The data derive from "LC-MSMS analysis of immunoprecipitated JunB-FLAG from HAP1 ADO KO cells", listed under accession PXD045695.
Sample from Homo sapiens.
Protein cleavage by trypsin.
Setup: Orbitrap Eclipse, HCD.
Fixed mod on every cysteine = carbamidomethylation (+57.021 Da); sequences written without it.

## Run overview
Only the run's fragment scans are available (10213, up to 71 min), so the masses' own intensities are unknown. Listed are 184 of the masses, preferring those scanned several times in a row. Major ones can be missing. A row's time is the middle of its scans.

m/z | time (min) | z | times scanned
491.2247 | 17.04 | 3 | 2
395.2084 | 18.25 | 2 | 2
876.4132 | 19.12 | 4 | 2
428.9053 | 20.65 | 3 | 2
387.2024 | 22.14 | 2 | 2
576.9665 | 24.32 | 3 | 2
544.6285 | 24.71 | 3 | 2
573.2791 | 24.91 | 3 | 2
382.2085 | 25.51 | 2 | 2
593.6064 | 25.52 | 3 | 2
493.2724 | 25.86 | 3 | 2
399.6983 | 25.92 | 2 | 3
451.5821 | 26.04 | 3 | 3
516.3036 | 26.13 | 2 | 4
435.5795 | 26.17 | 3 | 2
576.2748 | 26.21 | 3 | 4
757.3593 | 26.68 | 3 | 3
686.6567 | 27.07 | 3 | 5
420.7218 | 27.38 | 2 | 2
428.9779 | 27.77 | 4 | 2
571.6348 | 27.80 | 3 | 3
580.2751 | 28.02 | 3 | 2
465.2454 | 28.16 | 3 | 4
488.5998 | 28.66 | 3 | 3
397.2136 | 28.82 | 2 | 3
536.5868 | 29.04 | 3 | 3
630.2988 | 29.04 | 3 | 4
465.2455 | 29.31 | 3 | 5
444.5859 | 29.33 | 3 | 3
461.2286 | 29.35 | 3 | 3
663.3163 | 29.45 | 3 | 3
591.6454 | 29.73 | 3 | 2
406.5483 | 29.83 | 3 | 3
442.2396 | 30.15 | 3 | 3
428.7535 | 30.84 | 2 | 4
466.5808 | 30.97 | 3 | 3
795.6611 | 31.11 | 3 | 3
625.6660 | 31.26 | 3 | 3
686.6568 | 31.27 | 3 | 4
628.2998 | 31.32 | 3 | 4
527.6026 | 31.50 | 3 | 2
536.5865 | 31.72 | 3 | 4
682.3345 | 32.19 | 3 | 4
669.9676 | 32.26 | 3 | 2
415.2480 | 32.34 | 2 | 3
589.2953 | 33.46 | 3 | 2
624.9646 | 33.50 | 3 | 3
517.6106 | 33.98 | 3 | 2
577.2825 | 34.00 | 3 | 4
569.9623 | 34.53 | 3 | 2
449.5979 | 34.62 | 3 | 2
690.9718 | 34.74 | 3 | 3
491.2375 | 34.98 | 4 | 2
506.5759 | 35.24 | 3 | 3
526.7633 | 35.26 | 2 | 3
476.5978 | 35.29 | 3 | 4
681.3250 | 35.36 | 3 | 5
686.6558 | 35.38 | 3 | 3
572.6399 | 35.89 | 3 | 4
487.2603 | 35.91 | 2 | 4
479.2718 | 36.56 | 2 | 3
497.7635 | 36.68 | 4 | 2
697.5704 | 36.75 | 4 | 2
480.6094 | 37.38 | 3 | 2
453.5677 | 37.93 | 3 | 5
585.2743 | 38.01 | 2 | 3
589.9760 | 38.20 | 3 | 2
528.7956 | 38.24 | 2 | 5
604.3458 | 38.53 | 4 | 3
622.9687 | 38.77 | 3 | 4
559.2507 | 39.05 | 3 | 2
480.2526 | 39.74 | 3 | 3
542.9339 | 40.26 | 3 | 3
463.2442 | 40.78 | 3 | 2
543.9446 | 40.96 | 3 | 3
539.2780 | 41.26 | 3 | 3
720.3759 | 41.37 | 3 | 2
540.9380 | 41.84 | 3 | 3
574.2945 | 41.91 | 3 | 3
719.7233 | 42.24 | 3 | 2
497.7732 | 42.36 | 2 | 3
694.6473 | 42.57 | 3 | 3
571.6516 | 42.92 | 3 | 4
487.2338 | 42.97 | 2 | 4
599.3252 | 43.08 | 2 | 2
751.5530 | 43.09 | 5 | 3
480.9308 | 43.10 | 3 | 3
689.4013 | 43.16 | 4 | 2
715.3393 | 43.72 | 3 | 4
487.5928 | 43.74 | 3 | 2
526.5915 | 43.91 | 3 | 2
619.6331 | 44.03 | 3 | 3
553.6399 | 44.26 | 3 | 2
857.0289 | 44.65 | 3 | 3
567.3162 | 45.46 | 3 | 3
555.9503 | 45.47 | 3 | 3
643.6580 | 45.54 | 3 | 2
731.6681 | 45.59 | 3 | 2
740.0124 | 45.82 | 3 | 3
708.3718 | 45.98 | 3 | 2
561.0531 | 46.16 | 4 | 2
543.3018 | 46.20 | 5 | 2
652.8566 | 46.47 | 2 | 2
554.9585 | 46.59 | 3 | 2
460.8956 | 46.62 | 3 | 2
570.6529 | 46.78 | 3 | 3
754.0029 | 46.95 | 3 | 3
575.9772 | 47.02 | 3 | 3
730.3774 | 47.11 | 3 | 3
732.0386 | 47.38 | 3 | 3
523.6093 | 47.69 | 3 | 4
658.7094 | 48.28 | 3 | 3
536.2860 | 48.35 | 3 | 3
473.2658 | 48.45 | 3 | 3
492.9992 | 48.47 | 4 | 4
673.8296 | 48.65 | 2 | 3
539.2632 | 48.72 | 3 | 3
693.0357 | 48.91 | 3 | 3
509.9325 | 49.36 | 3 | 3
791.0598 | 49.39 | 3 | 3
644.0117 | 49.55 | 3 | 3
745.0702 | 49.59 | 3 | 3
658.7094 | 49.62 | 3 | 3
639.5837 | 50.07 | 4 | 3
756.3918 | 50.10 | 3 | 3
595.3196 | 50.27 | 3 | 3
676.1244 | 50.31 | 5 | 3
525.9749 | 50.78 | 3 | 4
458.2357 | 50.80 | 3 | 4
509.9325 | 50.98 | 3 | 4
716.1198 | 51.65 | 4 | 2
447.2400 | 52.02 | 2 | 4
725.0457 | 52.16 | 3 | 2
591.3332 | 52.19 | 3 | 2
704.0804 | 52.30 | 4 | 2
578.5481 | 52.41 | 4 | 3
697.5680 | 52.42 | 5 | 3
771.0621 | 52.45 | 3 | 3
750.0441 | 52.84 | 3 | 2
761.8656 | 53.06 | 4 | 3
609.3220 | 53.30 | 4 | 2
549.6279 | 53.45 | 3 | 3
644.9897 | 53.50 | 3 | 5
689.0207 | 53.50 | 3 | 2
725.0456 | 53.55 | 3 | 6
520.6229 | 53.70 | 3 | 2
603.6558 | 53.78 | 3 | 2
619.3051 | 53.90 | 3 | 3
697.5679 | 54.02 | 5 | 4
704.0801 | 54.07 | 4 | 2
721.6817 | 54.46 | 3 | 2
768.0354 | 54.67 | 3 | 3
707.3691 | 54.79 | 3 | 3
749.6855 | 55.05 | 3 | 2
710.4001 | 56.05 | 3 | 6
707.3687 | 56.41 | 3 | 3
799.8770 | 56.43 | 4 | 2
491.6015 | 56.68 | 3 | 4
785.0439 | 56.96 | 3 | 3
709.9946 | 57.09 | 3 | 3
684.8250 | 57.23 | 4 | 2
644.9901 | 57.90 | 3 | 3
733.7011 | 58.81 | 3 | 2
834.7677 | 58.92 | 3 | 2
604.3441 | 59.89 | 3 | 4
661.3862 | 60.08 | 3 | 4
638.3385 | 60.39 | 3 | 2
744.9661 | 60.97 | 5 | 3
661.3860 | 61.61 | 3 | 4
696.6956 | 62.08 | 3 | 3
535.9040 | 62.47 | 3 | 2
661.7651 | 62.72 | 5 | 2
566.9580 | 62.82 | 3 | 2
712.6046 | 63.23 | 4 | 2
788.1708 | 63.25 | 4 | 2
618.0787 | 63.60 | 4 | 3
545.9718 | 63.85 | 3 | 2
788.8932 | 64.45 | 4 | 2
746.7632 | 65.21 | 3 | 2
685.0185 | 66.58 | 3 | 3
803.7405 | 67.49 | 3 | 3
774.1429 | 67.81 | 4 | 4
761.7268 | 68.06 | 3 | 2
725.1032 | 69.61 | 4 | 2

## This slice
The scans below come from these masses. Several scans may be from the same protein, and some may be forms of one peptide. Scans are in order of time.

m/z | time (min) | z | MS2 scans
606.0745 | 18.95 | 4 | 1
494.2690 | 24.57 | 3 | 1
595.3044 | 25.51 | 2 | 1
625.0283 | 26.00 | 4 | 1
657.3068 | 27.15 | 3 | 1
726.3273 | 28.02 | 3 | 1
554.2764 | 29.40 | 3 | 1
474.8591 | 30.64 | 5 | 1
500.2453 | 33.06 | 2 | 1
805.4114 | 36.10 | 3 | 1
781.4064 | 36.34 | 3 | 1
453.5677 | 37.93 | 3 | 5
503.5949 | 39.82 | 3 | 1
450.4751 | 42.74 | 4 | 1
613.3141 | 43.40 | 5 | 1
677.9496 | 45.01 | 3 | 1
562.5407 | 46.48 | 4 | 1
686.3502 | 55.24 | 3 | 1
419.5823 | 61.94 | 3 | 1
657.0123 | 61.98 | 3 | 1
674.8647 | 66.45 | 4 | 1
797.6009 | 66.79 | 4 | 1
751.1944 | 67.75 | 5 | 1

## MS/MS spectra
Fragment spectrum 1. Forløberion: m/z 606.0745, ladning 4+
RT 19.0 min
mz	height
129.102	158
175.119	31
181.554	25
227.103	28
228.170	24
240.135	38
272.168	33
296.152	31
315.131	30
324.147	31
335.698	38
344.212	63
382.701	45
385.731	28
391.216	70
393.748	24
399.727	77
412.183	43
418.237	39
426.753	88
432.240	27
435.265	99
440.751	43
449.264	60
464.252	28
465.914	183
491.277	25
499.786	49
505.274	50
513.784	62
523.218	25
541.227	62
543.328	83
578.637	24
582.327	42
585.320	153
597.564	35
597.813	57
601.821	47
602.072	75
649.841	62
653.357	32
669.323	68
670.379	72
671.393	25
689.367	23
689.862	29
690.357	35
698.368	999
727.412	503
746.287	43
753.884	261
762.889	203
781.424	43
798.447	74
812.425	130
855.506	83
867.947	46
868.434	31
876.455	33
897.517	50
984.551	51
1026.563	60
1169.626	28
Best candidate: KVKDAQQVEPEGQEKPSPATVR 0.99
Protein: Protein PRRC2C (PRRC2C, Q9Y520)
Peak identities: y1 = 175.119, internal EP = 227.103, b2 = 228.170, y5++ = 272.168, internal DAQ = 315.131, b6++ = 335.698, b7-NH3++ = 391.216, b7++ = 399.727, internal PEGQ = 412.183, b8-NH3++ = 440.751, b8++ = 449.264, y13+++ = 465.914, b9-NH3++ = 505.274, b9++ = 513.784, internal PEGQE = 541.227, y5 = 543.328, y11++ = 585.320, p-NH3++++ = 601.821, p-NH3++++ isotope = 602.072, y12++ = 649.841, b6-NH3 = 653.357, internal PEGQEK = 669.323, y13-H2O++ = 689.367, y13-NH3++ = 689.862, y13-NH3++ isotope = 690.357, y13++ = 698.368, y7 = 727.412, y14-H2O++ = 753.884, y14++ = 762.889, b7-NH3 = 781.424, b7 = 798.447, y15++ = 812.425, y8 = 855.506, y16-NH3++ = 867.947, y16++ = 876.455, b8 = 897.517, y9 = 984.551, b9 = 1026.563, y11 = 1169.626

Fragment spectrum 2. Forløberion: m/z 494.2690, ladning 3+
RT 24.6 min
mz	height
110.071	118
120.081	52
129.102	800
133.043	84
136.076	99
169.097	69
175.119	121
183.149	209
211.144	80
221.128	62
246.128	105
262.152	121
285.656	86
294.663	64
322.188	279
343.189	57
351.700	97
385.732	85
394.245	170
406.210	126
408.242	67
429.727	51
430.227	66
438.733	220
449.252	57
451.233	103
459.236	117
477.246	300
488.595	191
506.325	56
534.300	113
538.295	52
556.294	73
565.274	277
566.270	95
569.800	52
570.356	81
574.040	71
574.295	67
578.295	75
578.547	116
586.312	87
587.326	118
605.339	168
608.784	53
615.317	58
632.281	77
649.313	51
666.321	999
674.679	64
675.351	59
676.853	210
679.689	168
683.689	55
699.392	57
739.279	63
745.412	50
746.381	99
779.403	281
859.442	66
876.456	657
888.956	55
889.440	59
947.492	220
Best candidate: KGGYKAPITNEFR 0.99
Protein: Nuclear protein AMMECR1 (AMMECR1, Q9Y4X0)
Peak identities: immonium F = 120.081, immonium Y = 136.076, b2-NH3 = 169.097, y1 = 175.119, internal PI-CO = 183.149, internal PI = 211.144, b6-NH3++ = 294.663, y2 = 322.188, b7-NH3++ = 343.189, b7++ = 351.700, b4 = 406.210, b8++ = 408.242, y7-H2O++ = 429.727, y7++ = 438.733, y3 = 451.233, p-NH3+++ = 488.595, b5 = 534.300, y9++ = 538.295, y4 = 565.274, b6-H2O = 587.326, b6 = 605.339, y5 = 666.321, y12++ = 676.853, y6 = 779.403, y7-NH3 = 859.442, y7 = 876.456, y8 = 947.492

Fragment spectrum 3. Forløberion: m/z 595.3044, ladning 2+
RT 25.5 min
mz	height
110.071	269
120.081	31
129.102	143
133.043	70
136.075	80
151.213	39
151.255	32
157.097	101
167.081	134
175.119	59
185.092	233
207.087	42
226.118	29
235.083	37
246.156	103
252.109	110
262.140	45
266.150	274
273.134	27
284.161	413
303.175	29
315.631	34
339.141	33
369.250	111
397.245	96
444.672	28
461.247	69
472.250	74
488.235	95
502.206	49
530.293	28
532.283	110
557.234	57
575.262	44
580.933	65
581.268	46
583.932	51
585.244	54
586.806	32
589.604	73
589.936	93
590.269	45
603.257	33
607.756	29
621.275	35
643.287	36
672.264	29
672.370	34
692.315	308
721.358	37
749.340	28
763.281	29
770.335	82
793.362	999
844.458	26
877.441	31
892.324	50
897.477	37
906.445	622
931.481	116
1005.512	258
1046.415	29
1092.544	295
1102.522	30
Best candidate: PSVITCASAGAR 0.99
Protein: Transcription cofactor vestigial-like protein 4 (VGLL4, Q14135)
Peak identities: immonium C(cam) = 133.043, a2 = 157.097, b2-H2O = 167.081, y1 = 175.119, b2 = 185.092, y2 = 246.156, b3-H2O = 266.150, b3 = 284.161, y3 = 303.175, a4 = 369.250, b4 = 397.245, y5 = 461.247, y6 = 532.283, y7 = 692.315, y8 = 793.362, y9 = 906.445, y10 = 1005.512, y11 = 1092.544

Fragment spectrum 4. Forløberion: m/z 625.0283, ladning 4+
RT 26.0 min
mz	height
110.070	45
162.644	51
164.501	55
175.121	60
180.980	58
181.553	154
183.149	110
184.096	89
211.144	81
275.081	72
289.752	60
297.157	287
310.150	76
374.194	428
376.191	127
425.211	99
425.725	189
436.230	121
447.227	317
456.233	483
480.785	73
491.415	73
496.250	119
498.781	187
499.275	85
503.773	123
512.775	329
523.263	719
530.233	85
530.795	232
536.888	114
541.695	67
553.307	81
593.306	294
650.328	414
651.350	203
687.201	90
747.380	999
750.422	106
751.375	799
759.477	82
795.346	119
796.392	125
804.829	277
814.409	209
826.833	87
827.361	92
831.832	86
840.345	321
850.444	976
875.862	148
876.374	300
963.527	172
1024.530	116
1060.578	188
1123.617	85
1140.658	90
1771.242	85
Best candidate: NCNLSHCPIAHSGCAAPGPASYR 0.90
Protein: Transcription cofactor vestigial-like protein 4 (VGLL4, Q14135)
Peak identities: immonium H = 110.070, y1 = 175.121, b2 = 275.081, y5++ = 297.157, y7++ = 374.194, y3 = 425.211, y9-H2O++ = 436.230, y4 = 496.250, b14+++ = 536.888, y5 = 593.306, y6 = 650.328, y7 = 747.380, b14++ = 804.829, b15-NH3++ = 831.832, b15++ = 840.345, b16++ = 875.862

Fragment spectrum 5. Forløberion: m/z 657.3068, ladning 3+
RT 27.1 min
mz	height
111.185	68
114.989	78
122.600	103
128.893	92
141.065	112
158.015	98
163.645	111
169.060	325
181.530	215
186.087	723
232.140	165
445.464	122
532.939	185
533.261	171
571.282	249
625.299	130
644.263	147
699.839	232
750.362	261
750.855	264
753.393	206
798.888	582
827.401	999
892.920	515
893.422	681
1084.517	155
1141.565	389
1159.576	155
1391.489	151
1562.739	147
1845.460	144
Best candidate: GQMGPTEQGPYAKTYEGR 0.99
Protein: Chloride channel CLIC-like protein 1 (CLCC1, Q96S66)
Peak identities: b2-NH3 = 169.060, b2 = 186.087, y2 = 232.140, y10++ = 571.282, y5 = 625.299, y12++ = 699.839, y13++ = 750.362, y6 = 753.393, y14++ = 798.888, y15++ = 827.401, y16++ = 892.920, y16++ isotope = 893.422, y10 = 1141.565

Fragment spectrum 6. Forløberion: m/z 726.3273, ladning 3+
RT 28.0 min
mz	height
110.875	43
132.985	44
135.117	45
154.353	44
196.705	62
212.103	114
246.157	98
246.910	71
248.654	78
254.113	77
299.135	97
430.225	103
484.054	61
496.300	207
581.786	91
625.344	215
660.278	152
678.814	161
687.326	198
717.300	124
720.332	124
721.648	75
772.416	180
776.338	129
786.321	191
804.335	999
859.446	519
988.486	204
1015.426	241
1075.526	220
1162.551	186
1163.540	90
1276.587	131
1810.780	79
Best candidate: RDQMEGSPNSSESFEHIAR 0.99
Protein: Protein PRRC2C (PRRC2C, Q9Y520)
Peak identities: internal PN = 212.103, y2 = 246.157, y4++ = 248.654, internal SPN = 299.135, y7++ = 430.225, y4 = 496.300, y10++ = 581.786, y5 = 625.344, b5 = 660.278, y12-NH3++ = 678.814, y12++ = 687.326, b6 = 717.300, p-H2O+++ = 720.332, y6 = 772.416, a7 = 776.338, b7-H2O = 786.321, b7 = 804.335, y7 = 859.446, y8 = 988.486, b9 = 1015.426, y9 = 1075.526, y10 = 1162.551, y11 = 1276.587

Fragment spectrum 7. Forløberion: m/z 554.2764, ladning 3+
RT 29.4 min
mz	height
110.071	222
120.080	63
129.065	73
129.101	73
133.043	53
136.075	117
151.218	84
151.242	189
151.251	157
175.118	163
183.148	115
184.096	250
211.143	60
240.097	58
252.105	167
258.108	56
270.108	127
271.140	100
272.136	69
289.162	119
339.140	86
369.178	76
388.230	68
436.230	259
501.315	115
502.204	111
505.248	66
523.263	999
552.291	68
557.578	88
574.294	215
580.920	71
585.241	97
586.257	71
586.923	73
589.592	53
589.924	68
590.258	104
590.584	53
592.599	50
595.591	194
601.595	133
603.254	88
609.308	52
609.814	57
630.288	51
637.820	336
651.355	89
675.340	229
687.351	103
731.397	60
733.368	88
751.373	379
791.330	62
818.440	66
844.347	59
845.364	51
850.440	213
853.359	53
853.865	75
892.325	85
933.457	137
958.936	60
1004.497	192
Best candidate: [+42.0106]-ASSVGNVADSTEPTKR 0.99
Protein: UDP-N-acetylglucosamine--peptide N-acetylglucosaminyltransferase 110 kDa subunit (OGT, O15294)
Peak identities: y1 = 175.118, b3-H2O = 270.108, b4-H2O = 369.178, y4 = 501.315, y10++ = 552.291, y11++ = 609.308, y11++ isotope = 609.814, y12++ = 637.820, y13++ = 687.351, y6 = 731.397, y7 = 818.440, y8 = 933.457, y9 = 1004.497

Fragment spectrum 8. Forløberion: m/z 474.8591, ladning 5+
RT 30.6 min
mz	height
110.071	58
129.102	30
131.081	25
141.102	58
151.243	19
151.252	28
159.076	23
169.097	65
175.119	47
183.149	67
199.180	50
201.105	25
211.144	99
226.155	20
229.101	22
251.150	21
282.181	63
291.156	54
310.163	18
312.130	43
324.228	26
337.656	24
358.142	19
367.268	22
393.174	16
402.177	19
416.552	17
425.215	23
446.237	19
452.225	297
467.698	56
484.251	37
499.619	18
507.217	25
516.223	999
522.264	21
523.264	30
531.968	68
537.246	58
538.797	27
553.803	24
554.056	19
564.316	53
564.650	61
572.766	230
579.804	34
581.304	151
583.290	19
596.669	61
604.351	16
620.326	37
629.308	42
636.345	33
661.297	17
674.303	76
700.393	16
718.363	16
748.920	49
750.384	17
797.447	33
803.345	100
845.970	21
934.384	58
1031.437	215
Best candidate: GTSSHLPPPPKLLAQQHPPPDR 0.99
Protein: Protein PRRC2C (PRRC2C, Q9Y520)
Peak identities: immonium H = 110.071, a2 = 131.081, b2 = 159.076, y1 = 175.119, y5++ = 291.156, internal SSH = 312.130, internal SSHL = 425.215, y4 = 484.251, y13+++ = 499.619, y9++ = 523.264, y14+++ = 531.968, y15+++ = 564.316, y15+++ isotope = 564.650, y10++ = 579.804, y5 = 581.304, y16+++ = 596.669, y11++ = 636.345, y12++ = 700.393, y6 = 718.363, y13++ = 748.920, y14++ = 797.447, y15++ = 845.970

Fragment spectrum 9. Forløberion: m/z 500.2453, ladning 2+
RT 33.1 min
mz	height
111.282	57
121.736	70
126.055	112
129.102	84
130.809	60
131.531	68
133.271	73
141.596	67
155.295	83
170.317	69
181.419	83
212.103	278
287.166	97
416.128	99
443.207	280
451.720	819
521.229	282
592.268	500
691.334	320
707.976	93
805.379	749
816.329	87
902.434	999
Best candidate: PPNVACWR 0.99
Protein: Protein PRRC2C (PRRC2C, Q9Y520)
Peak identities: internal PN = 212.103, y7-NH3++ = 443.207, y7++ = 451.720, y3 = 521.229, y4 = 592.268, y5 = 691.334, y6 = 805.379, y7 = 902.434

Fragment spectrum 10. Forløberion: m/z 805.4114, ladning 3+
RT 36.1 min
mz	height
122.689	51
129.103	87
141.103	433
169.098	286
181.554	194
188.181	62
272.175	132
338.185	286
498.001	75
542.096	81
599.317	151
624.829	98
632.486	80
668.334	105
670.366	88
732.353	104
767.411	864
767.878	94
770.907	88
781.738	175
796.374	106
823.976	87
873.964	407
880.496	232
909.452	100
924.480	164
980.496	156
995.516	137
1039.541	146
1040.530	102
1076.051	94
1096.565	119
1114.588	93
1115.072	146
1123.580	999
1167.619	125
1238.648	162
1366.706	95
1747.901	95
Best candidate: APPATETPGPEKAATDLPAPETPR 0.99
Protein: Scavenger receptor class F member 2 (SCARF2, Q96GP6)
Peak identities: a2 = 141.103, b2 = 169.098, y2 = 272.175, y5 = 599.317, b7 = 668.334, y6 = 670.366, y7 = 767.411, b16++ = 767.878, y23+++ = 781.738, y17++ = 873.964, y8 = 880.496, y18++ = 924.480, y19-NH3++ = 980.496, y9 = 995.516, y20++ = 1039.541, y10 = 1096.565, y22-H2O++ = 1114.588, y22-NH3++ = 1115.072, y22++ = 1123.580, y11 = 1167.619, y12 = 1238.648

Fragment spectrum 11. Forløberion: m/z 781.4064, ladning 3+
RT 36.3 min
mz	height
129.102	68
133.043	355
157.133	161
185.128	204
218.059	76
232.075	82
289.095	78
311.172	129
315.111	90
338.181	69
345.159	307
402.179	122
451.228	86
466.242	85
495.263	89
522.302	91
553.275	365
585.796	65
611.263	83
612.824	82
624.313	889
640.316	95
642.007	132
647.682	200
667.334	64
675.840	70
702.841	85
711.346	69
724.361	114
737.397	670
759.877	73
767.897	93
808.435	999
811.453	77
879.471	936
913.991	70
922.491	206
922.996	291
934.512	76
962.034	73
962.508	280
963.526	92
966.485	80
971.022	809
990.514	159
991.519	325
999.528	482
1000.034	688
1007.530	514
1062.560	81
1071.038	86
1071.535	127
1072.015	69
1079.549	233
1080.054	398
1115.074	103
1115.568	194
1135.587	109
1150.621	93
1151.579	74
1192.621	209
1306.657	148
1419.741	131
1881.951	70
Best candidate: IACGPPQAKLNGQQAALASQYR 0.99
Protein: Protein PRRC2C (PRRC2C, Q9Y520)
Peak identities: immonium C(cam) = 133.043, a2 = 157.133, b2 = 185.128, internal CG = 218.059, internal AC = 232.075, internal ACG = 289.095, internal CGP = 315.111, y2 = 338.181, b3 = 345.159, b4 = 402.179, y3 = 466.242, y9-H2O++ = 495.263, internal PPQAK = 522.302, y4 = 553.275, y5 = 624.313, y6 = 737.397, b15++ = 767.897, y7 = 808.435, y8 = 879.471, y17-NH3++ = 913.991, y17++ = 922.491, y17++ isotope = 922.996, y18-NH3++ = 962.508, y18++ = 971.022, y9-NH3 = 990.514, y19++ = 999.528, y19++ isotope = 1000.034, y9 = 1007.530, y20-NH3++ = 1071.038, y20-NH3++ isotope = 1071.535, y20++ = 1079.549, y20++ isotope = 1080.054, y21++ = 1115.074, y21++ isotope = 1115.568, y10 = 1135.587, b11 = 1150.621, y11 = 1192.621, y12 = 1306.657, y13 = 1419.741

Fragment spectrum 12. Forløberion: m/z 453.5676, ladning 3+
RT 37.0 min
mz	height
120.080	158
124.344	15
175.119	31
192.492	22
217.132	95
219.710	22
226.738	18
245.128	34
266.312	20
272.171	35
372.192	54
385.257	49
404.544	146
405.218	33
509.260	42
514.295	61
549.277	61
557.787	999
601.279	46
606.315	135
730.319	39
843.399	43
Best candidate: FPPMTRDELPR 0.99
Protein: Nuclear protein AMMECR1 (AMMECR1, Q9Y4X0)
Peak identities: immonium F = 120.080, y1 = 175.119, a2 = 217.132, b2 = 245.128, y2 = 272.171, y9+++ = 372.192, y3 = 385.257, y10+++ = 404.544, y8++ = 509.260, y4 = 514.295, y9-NH3++ = 549.277, y9++ = 557.787, internal PMTRD = 601.279, y10++ = 606.315, internal PMTRDE = 730.319

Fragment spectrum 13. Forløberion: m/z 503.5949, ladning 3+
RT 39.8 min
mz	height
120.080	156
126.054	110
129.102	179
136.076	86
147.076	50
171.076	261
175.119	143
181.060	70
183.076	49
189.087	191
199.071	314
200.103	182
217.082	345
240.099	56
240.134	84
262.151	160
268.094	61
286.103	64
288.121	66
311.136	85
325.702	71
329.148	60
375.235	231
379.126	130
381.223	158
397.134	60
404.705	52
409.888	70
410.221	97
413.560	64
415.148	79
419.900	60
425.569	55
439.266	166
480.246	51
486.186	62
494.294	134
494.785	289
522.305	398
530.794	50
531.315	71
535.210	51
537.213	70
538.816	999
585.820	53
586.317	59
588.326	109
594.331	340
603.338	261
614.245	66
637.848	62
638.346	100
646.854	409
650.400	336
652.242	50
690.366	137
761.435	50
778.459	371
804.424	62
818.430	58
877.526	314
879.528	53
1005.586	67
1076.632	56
Best candidate: ESSEAQVQKFLSR 0.99
Protein: Protein PRRC2C (PRRC2C, Q9Y520)
Peak identities: immonium F = 120.080, y1 = 175.119, a2 = 189.087, b2-H2O = 199.071, internal AQ = 200.103, b2 = 217.082, y2 = 262.151, b3-H2O = 286.103, internal SEA = 288.121, internal EAQ-H2O = 311.136, y5++ = 325.702, internal EAQ = 329.148, y3 = 375.235, y6-NH3++ = 381.223, b4-H2O = 415.148, y7++ = 439.266, b5-H2O = 486.186, y8-H2O++ = 494.294, y8-NH3++ = 494.785, y4 = 522.305, y9++ = 538.816, y10-H2O++ = 594.331, y10++ = 603.338, b6-H2O = 614.245, y11-H2O++ = 637.848, y11-NH3++ = 638.346, y11++ = 646.854, y5 = 650.400, y12++ = 690.366, y6-NH3 = 761.435, y6 = 778.459, y7 = 877.526, y8 = 1005.586, y9 = 1076.632

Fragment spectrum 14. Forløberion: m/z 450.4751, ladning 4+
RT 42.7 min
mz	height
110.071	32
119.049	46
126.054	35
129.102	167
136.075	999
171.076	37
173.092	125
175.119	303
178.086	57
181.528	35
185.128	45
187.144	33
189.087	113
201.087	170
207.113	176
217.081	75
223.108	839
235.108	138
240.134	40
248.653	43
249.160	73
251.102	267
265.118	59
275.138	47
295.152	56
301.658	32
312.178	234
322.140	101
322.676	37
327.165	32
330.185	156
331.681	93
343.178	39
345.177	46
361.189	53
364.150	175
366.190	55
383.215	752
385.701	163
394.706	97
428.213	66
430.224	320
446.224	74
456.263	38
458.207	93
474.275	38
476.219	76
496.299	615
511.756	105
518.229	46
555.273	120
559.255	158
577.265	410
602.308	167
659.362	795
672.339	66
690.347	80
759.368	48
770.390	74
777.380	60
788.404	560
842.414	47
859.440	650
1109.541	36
Best candidate: SEKMTLSYAEYLAHR 0.99
Protein: Nuclear protein AMMECR1 (AMMECR1, Q9Y4X0)
Peak identities: immonium H = 110.071, immonium Y = 136.075, b3++ = 173.092, y1 = 175.119, internal LA = 185.128, a2 = 189.087, internal AE = 201.087, internal YA-CO = 207.113, b2 = 217.081, internal SY-CO = 223.108, internal YA = 235.108, y4++ = 248.653, internal SY = 251.102, y2-NH3 = 295.152, y2 = 312.178, internal SYA = 322.140, b3-H2O = 327.165, y5++ = 330.185, internal KMT-H2O = 343.178, b3 = 345.177, internal KMT = 361.189, internal YAE = 364.150, y3-NH3 = 366.190, y3 = 383.215, y6-H2O++ = 385.701, y6++ = 394.706, y7++ = 430.224, b4-H2O = 458.207, internal KMTL = 474.275, b4 = 476.219, y4 = 496.299, y8++ = 511.756, y9++ = 555.273, b5-H2O = 559.255, b5 = 577.265, y5 = 659.362, b6-H2O = 672.339, b6 = 690.347, b7-H2O = 759.368, y6-H2O = 770.390, b7 = 777.380, y6 = 788.404, y7-NH3 = 842.414, y7 = 859.440, y9 = 1109.541

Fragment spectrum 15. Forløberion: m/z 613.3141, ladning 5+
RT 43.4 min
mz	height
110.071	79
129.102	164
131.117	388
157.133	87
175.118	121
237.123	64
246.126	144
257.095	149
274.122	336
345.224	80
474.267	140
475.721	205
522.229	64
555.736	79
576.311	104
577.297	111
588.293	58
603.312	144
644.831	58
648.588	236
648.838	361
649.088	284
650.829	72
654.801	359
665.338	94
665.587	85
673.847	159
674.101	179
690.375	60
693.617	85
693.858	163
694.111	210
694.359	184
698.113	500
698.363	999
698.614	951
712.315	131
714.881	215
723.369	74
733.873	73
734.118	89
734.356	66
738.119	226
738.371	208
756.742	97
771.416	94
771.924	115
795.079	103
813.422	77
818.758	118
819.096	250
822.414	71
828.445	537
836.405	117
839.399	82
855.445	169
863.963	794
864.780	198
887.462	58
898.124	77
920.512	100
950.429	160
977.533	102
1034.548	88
Best candidate: LCPTHADSLNNLANIKREQGNIEEAVR 0.99
Protein: UDP-N-acetylglucosamine--peptide N-acetylglucosaminyltransferase 110 kDa subunit (OGT, O15294)
Peak identities: immonium H = 110.071, y1 = 175.118, a2 = 246.126, b2 = 274.122, y3 = 345.224, y4 = 474.267, internal PTHAD = 522.229, y15+++ = 576.311, b16+++ = 588.293, y5 = 603.312, y11++ = 650.829, y12++ = 714.881, y20+++ = 756.742, y13++ = 771.416, y13++ isotope = 771.924, y21+++ = 795.079, y7-NH3 = 813.422, y22+++ = 818.758, y22+++ isotope = 819.096, y14++ = 828.445, y15-NH3++ = 855.445, y15++ = 863.963, y8 = 887.462, y24+++ = 898.124, y16++ = 920.512, y17++ = 977.533, y18++ = 1034.548

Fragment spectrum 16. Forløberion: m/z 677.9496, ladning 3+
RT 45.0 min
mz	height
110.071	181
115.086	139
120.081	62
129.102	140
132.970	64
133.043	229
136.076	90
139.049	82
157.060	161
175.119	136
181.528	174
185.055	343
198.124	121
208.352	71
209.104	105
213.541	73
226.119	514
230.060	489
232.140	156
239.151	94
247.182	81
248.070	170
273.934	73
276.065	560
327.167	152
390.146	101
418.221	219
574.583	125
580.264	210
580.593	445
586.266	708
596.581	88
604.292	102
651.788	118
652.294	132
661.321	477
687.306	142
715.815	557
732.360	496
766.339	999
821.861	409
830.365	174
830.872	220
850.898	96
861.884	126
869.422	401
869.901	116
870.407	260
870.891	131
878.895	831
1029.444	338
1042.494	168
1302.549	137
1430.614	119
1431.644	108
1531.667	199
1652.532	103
Best candidate: CDPQTGACLCHAGWWGR 0.99
Protein: Scavenger receptor class F member 2 (SCARF2, Q96GP6)
Peak identities: immonium H = 110.071, a1 = 133.043, y1 = 175.119, internal PQ-CO = 198.124, internal HA = 209.104, internal PQ = 226.119, y2 = 232.140, a2 = 248.070, b2 = 276.065, internal PQT = 327.167, internal TGAC = 390.146, y3 = 418.221, y15+++ = 586.266, y4 = 604.292, y10++ = 651.788, y10++ isotope = 652.294, y5 = 661.321, y11++ = 687.306, y12++ = 715.815, y6 = 732.360, y13++ = 766.339, y14-NH3++ = 821.861, y14++ = 830.365, y14++ isotope = 830.872, y7 = 869.422, y15-H2O++ = 869.901, y15++ = 878.895, y8 = 1029.444, y10 = 1302.549, y12 = 1430.614, y13 = 1531.667

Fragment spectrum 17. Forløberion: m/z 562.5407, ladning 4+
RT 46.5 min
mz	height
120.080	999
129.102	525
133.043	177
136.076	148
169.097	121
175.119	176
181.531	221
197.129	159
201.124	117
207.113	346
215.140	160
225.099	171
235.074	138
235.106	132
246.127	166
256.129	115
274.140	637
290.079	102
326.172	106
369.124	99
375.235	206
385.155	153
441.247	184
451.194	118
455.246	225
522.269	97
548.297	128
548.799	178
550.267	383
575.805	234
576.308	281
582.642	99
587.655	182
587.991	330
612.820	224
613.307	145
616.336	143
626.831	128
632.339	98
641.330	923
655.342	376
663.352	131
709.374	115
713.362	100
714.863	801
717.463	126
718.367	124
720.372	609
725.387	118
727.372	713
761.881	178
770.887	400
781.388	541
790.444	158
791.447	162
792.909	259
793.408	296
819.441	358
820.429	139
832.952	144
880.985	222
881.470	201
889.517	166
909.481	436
Best candidate: SHPEVIGVFGESVKGYGEVTR 0.99
Protein: Mitochondrial import inner membrane translocase subunit Tim21 (TIMM21, Q9BVV7)
Peak identities: immonium F = 120.080, immonium Y = 136.076, y1 = 175.119, internal VT = 201.124, b2 = 225.099, internal PEV = 326.172, y3 = 375.235, b4 = 451.194, y8++ = 455.246, a5 = 522.269, y10++ = 548.297, b5 = 550.267, y11++ = 612.820, y12++ = 641.330, b6 = 663.352, y13++ = 714.863, b7 = 720.372, b14-NH3++ = 725.387, y7 = 781.388, a8 = 791.447, y15++ = 792.909, y15++ isotope = 793.408, b8 = 819.441, y8 = 909.481

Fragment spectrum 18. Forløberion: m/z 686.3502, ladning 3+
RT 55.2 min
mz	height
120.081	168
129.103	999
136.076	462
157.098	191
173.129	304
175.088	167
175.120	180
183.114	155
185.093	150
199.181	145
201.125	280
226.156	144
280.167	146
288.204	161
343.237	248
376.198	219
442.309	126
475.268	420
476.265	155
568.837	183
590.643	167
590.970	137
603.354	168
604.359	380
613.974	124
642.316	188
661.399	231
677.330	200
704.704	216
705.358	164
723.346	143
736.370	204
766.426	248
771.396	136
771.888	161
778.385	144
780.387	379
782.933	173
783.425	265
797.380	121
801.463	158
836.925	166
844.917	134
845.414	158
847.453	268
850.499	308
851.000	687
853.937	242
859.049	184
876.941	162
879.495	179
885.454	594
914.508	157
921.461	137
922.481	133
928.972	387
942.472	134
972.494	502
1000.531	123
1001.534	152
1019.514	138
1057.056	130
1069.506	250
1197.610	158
Best candidate: ISSPLFNTKQYTMELER 0.99
Protein: UDP-N-acetylglucosamine--peptide N-acetylglucosaminyltransferase 110 kDa subunit (OGT, O15294)
Peak identities: immonium F = 120.081, immonium Y = 136.076, a2 = 173.129, y1 = 175.120, b2-H2O = 183.114, b2 = 201.125, y14+++ = 590.643, y5 = 677.330, y6 = 778.385, y12++ = 780.387, y13++ = 836.925, y14-NH3++ = 876.941, y14++ = 885.454, y15++ = 928.972, y16++ = 972.494, y8 = 1069.506, y9 = 1197.610

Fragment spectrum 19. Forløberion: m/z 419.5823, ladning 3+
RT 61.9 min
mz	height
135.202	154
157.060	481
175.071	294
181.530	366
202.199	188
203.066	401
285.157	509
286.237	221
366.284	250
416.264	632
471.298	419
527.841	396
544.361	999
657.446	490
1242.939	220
Best candidate: SDLGNLLKALGR 0.90
Protein: UDP-N-acetylglucosamine--peptide N-acetylglucosaminyltransferase 110 kDa subunit (OGT, O15294)
Peak identities: a2 = 175.071, b2 = 203.066, internal LGN = 285.157, y4 = 416.264, y9++ = 471.298, y10++ = 527.841, y5 = 544.361, y6 = 657.446

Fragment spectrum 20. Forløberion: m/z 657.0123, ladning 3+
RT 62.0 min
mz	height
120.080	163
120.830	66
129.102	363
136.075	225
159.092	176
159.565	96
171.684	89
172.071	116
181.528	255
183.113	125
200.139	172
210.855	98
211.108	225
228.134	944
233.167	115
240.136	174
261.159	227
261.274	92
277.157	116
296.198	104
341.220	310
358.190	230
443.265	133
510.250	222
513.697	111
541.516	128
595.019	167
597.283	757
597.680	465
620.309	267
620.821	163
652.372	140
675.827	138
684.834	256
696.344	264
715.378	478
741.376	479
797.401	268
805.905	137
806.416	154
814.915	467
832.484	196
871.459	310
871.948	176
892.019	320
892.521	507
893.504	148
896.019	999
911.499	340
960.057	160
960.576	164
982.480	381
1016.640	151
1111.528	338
Best candidate: LNLFLEKEGQTVSGMFR 0.99
Protein: Paraneoplastic antigen Ma2 (PNMA2, Q9UL42)
Peak identities: immonium F = 120.080, a2 = 200.139, b2-NH3 = 211.108, b2 = 228.134, internal LF-CO = 233.167, internal LF = 261.159, b3 = 341.220, y4 = 510.250, y5 = 597.283, y11++ = 620.309, y12-H2O++ = 675.827, y12++ = 684.834, y6 = 696.344, y13++ = 741.376, y7 = 797.401, y14-H2O++ = 805.905, y14++ = 814.915, y15++ = 871.459, y9 = 982.480, y10 = 1111.528

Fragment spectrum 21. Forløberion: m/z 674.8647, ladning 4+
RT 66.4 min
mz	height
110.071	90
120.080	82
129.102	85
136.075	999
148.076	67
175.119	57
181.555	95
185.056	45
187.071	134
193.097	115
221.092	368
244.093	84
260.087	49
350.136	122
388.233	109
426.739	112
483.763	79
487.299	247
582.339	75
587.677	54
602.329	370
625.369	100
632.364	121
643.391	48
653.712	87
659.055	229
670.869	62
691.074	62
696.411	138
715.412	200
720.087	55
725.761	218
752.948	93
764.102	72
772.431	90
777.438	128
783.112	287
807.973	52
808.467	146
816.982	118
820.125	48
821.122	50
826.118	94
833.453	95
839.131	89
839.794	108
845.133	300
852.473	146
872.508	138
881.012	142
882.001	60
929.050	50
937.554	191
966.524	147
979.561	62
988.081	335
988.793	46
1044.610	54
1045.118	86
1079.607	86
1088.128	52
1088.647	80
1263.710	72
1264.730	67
Best candidate: YGEGDSLTLQQLKALLNHLDVGVGR 0.99
Protein: Metal cation symporter ZIP14 (SLC39A14, Q15043)
Peak identities: immonium H = 110.071, immonium Y = 136.075, y1 = 175.119, internal GE = 187.071, a2 = 193.097, b2 = 221.092, internal GEG = 244.093, internal GDS = 260.087, b3 = 350.136, y4 = 388.233, y8++ = 426.739, y9++ = 483.763, y5 = 487.299, y16+++ = 587.677, y6 = 602.329, y17+++ = 625.369, y12++ = 632.364, y18+++ = 659.055, y13++ = 696.411, y7 = 715.412, y20+++ = 725.761, y14++ = 752.948, y21+++ = 764.102, y22+++ = 783.112, y15-H2O++ = 807.973, y15-NH3++ = 808.467, y15++ = 816.982, y23+++ = 826.118, y24+++ = 845.133, y8 = 852.473, y16-NH3++ = 872.508, y16++ = 881.012, y17-NH3++ = 929.050, y17++ = 937.554, y9 = 966.524, y18-NH3++ = 979.561, y18++ = 988.081, y19++ = 1044.610, y19++ isotope = 1045.118, y10 = 1079.607, y20++ = 1088.128, y12 = 1263.710

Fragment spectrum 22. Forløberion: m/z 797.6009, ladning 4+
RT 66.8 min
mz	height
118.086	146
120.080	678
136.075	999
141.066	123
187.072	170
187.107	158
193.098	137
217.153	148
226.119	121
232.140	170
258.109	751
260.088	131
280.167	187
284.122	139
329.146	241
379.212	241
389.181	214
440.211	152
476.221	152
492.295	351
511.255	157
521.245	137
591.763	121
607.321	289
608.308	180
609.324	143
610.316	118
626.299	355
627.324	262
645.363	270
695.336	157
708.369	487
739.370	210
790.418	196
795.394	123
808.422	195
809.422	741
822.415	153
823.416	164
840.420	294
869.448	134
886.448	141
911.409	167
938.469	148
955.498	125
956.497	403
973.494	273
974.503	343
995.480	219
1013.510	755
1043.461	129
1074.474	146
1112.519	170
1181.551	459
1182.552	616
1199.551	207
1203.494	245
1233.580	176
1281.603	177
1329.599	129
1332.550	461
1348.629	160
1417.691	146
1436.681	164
Best candidate: unknown

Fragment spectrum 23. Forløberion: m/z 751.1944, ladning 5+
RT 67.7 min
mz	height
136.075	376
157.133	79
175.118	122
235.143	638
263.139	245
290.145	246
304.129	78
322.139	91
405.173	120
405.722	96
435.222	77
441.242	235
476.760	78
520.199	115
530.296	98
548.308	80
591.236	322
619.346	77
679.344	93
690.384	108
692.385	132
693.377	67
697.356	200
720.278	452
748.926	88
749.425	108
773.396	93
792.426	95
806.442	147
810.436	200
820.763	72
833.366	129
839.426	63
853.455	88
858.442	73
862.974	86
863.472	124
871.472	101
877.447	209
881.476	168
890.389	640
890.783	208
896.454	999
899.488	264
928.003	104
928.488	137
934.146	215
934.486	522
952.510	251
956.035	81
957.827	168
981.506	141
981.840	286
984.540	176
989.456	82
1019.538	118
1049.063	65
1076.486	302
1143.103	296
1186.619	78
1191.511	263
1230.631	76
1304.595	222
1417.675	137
Best candidate: YVASYLLAALGGNSSPSAKDIKKILDSVGIEADDDR 0.99
Protein: Large ribosomal subunit protein P2 (RPLP2, P05387)
Peak identities: immonium Y = 136.075, y1 = 175.118, a2 = 235.143, b2 = 263.139, y2 = 290.145, internal ASY-H2O = 304.129, internal ASY = 322.139, y3 = 405.173, internal ASYL = 435.222, y4 = 520.199, y5 = 591.236, b6-H2O = 679.344, b6 = 697.356, y6 = 720.278, y14++ = 773.396, b7-H2O = 792.426, b7 = 810.436, y7 = 833.366, y24+++ = 858.442, b8-H2O = 863.472, y25+++ = 877.447, b8 = 881.476, y8 = 890.389, y26+++ = 896.454, y27+++ = 934.146, y27+++ isotope = 934.486, b9 = 952.510, y28+++ = 957.827, y29+++ = 981.506, y29+++ isotope = 981.840, y9 = 989.456, y10 = 1076.486, y21++ = 1143.103, y22++ = 1186.619, y11 = 1191.511, y12 = 1304.595, y13 = 1417.675

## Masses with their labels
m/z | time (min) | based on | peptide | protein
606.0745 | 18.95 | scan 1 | KVKDAQQVEPEGQEKPSPATVR | PRRC2C
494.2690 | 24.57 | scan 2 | KGGYKAPITNEFR | AMMECR1
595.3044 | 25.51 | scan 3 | PSVITCASAGAR | VGLL4
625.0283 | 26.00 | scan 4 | NCNLSHCPIAHSGCAAPGPASYR | VGLL4
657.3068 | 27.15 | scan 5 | GQMGPTEQGPYAKTYEGR | CLCC1
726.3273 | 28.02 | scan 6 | RDQMEGSPNSSESFEHIAR | PRRC2C
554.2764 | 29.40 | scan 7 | [+42.0106]-ASSVGNVADSTEPTKR | OGT
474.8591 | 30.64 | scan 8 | GTSSHLPPPPKLLAQQHPPPDR | PRRC2C
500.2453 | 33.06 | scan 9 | PPNVACWR | PRRC2C
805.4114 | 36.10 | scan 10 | APPATETPGPEKAATDLPAPETPR | SCARF2
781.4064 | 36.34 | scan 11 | IACGPPQAKLNGQQAALASQYR | PRRC2C
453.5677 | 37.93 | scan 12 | FPPMTRDELPR | AMMECR1
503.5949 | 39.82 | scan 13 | ESSEAQVQKFLSR | PRRC2C
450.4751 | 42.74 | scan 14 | SEKMTLSYAEYLAHR | AMMECR1
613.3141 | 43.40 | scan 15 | LCPTHADSLNNLANIKREQGNIEEAVR | OGT
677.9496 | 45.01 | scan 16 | CDPQTGACLCHAGWWGR | SCARF2
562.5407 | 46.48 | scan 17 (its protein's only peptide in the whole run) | SHPEVIGVFGESVKGYGEVTR | TIMM21 (rests on one peptide)
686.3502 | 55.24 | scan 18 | ISSPLFNTKQYTMELER | OGT
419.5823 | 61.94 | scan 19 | SDLGNLLKALGR | OGT
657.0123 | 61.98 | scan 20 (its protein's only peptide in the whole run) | LNLFLEKEGQTVSGMFR | PNMA2 (rests on one peptide)
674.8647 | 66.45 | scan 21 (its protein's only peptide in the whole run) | YGEGDSLTLQQLKALLNHLDVGVGR | SLC39A14 (rests on one peptide)
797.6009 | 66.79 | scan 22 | not assigned | -
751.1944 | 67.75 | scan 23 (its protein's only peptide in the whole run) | YVASYLLAALGGNSSPSAKDIKKILDSVGIEADDDR | RPLP2 (rests on one peptide)

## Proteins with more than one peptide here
- Scans 1, 6, 8, 9, 11 and 13: 6 peptides of Protein PRRC2C (PRRC2C, Q9Y520). These scans cover residues 172-179, 221-242, 401-422, 773-791, 865-877 and 2127-2148 of its 2896 residues.
- Scans 2, 12 and 14: 3 peptides of Nuclear protein AMMECR1 (AMMECR1, Q9Y4X0). These scans cover residues 202-212, 277-289 and 299-313 of its 333 residues.
- Scans 3 and 4: 2 peptides of Transcription cofactor vestigial-like protein 4 (VGLL4, Q14135). These scans cover residues 162-196 of its 290 residues.
- Scans 7, 15, 18 and 19: 4 peptides of UDP-N-acetylglucosamine--peptide N-acetylglucosaminyltransferase 110 kDa subunit (OGT, O15294). These scans cover residues 2-17, 161-172, 322-348 and 1002-1018 of its 1046 residues.
- Scans 10 and 16: 2 peptides of Scavenger receptor class F member 2 (SCARF2, Q96GP6). These scans cover residues 193-209 and 820-843 of its 871 residues.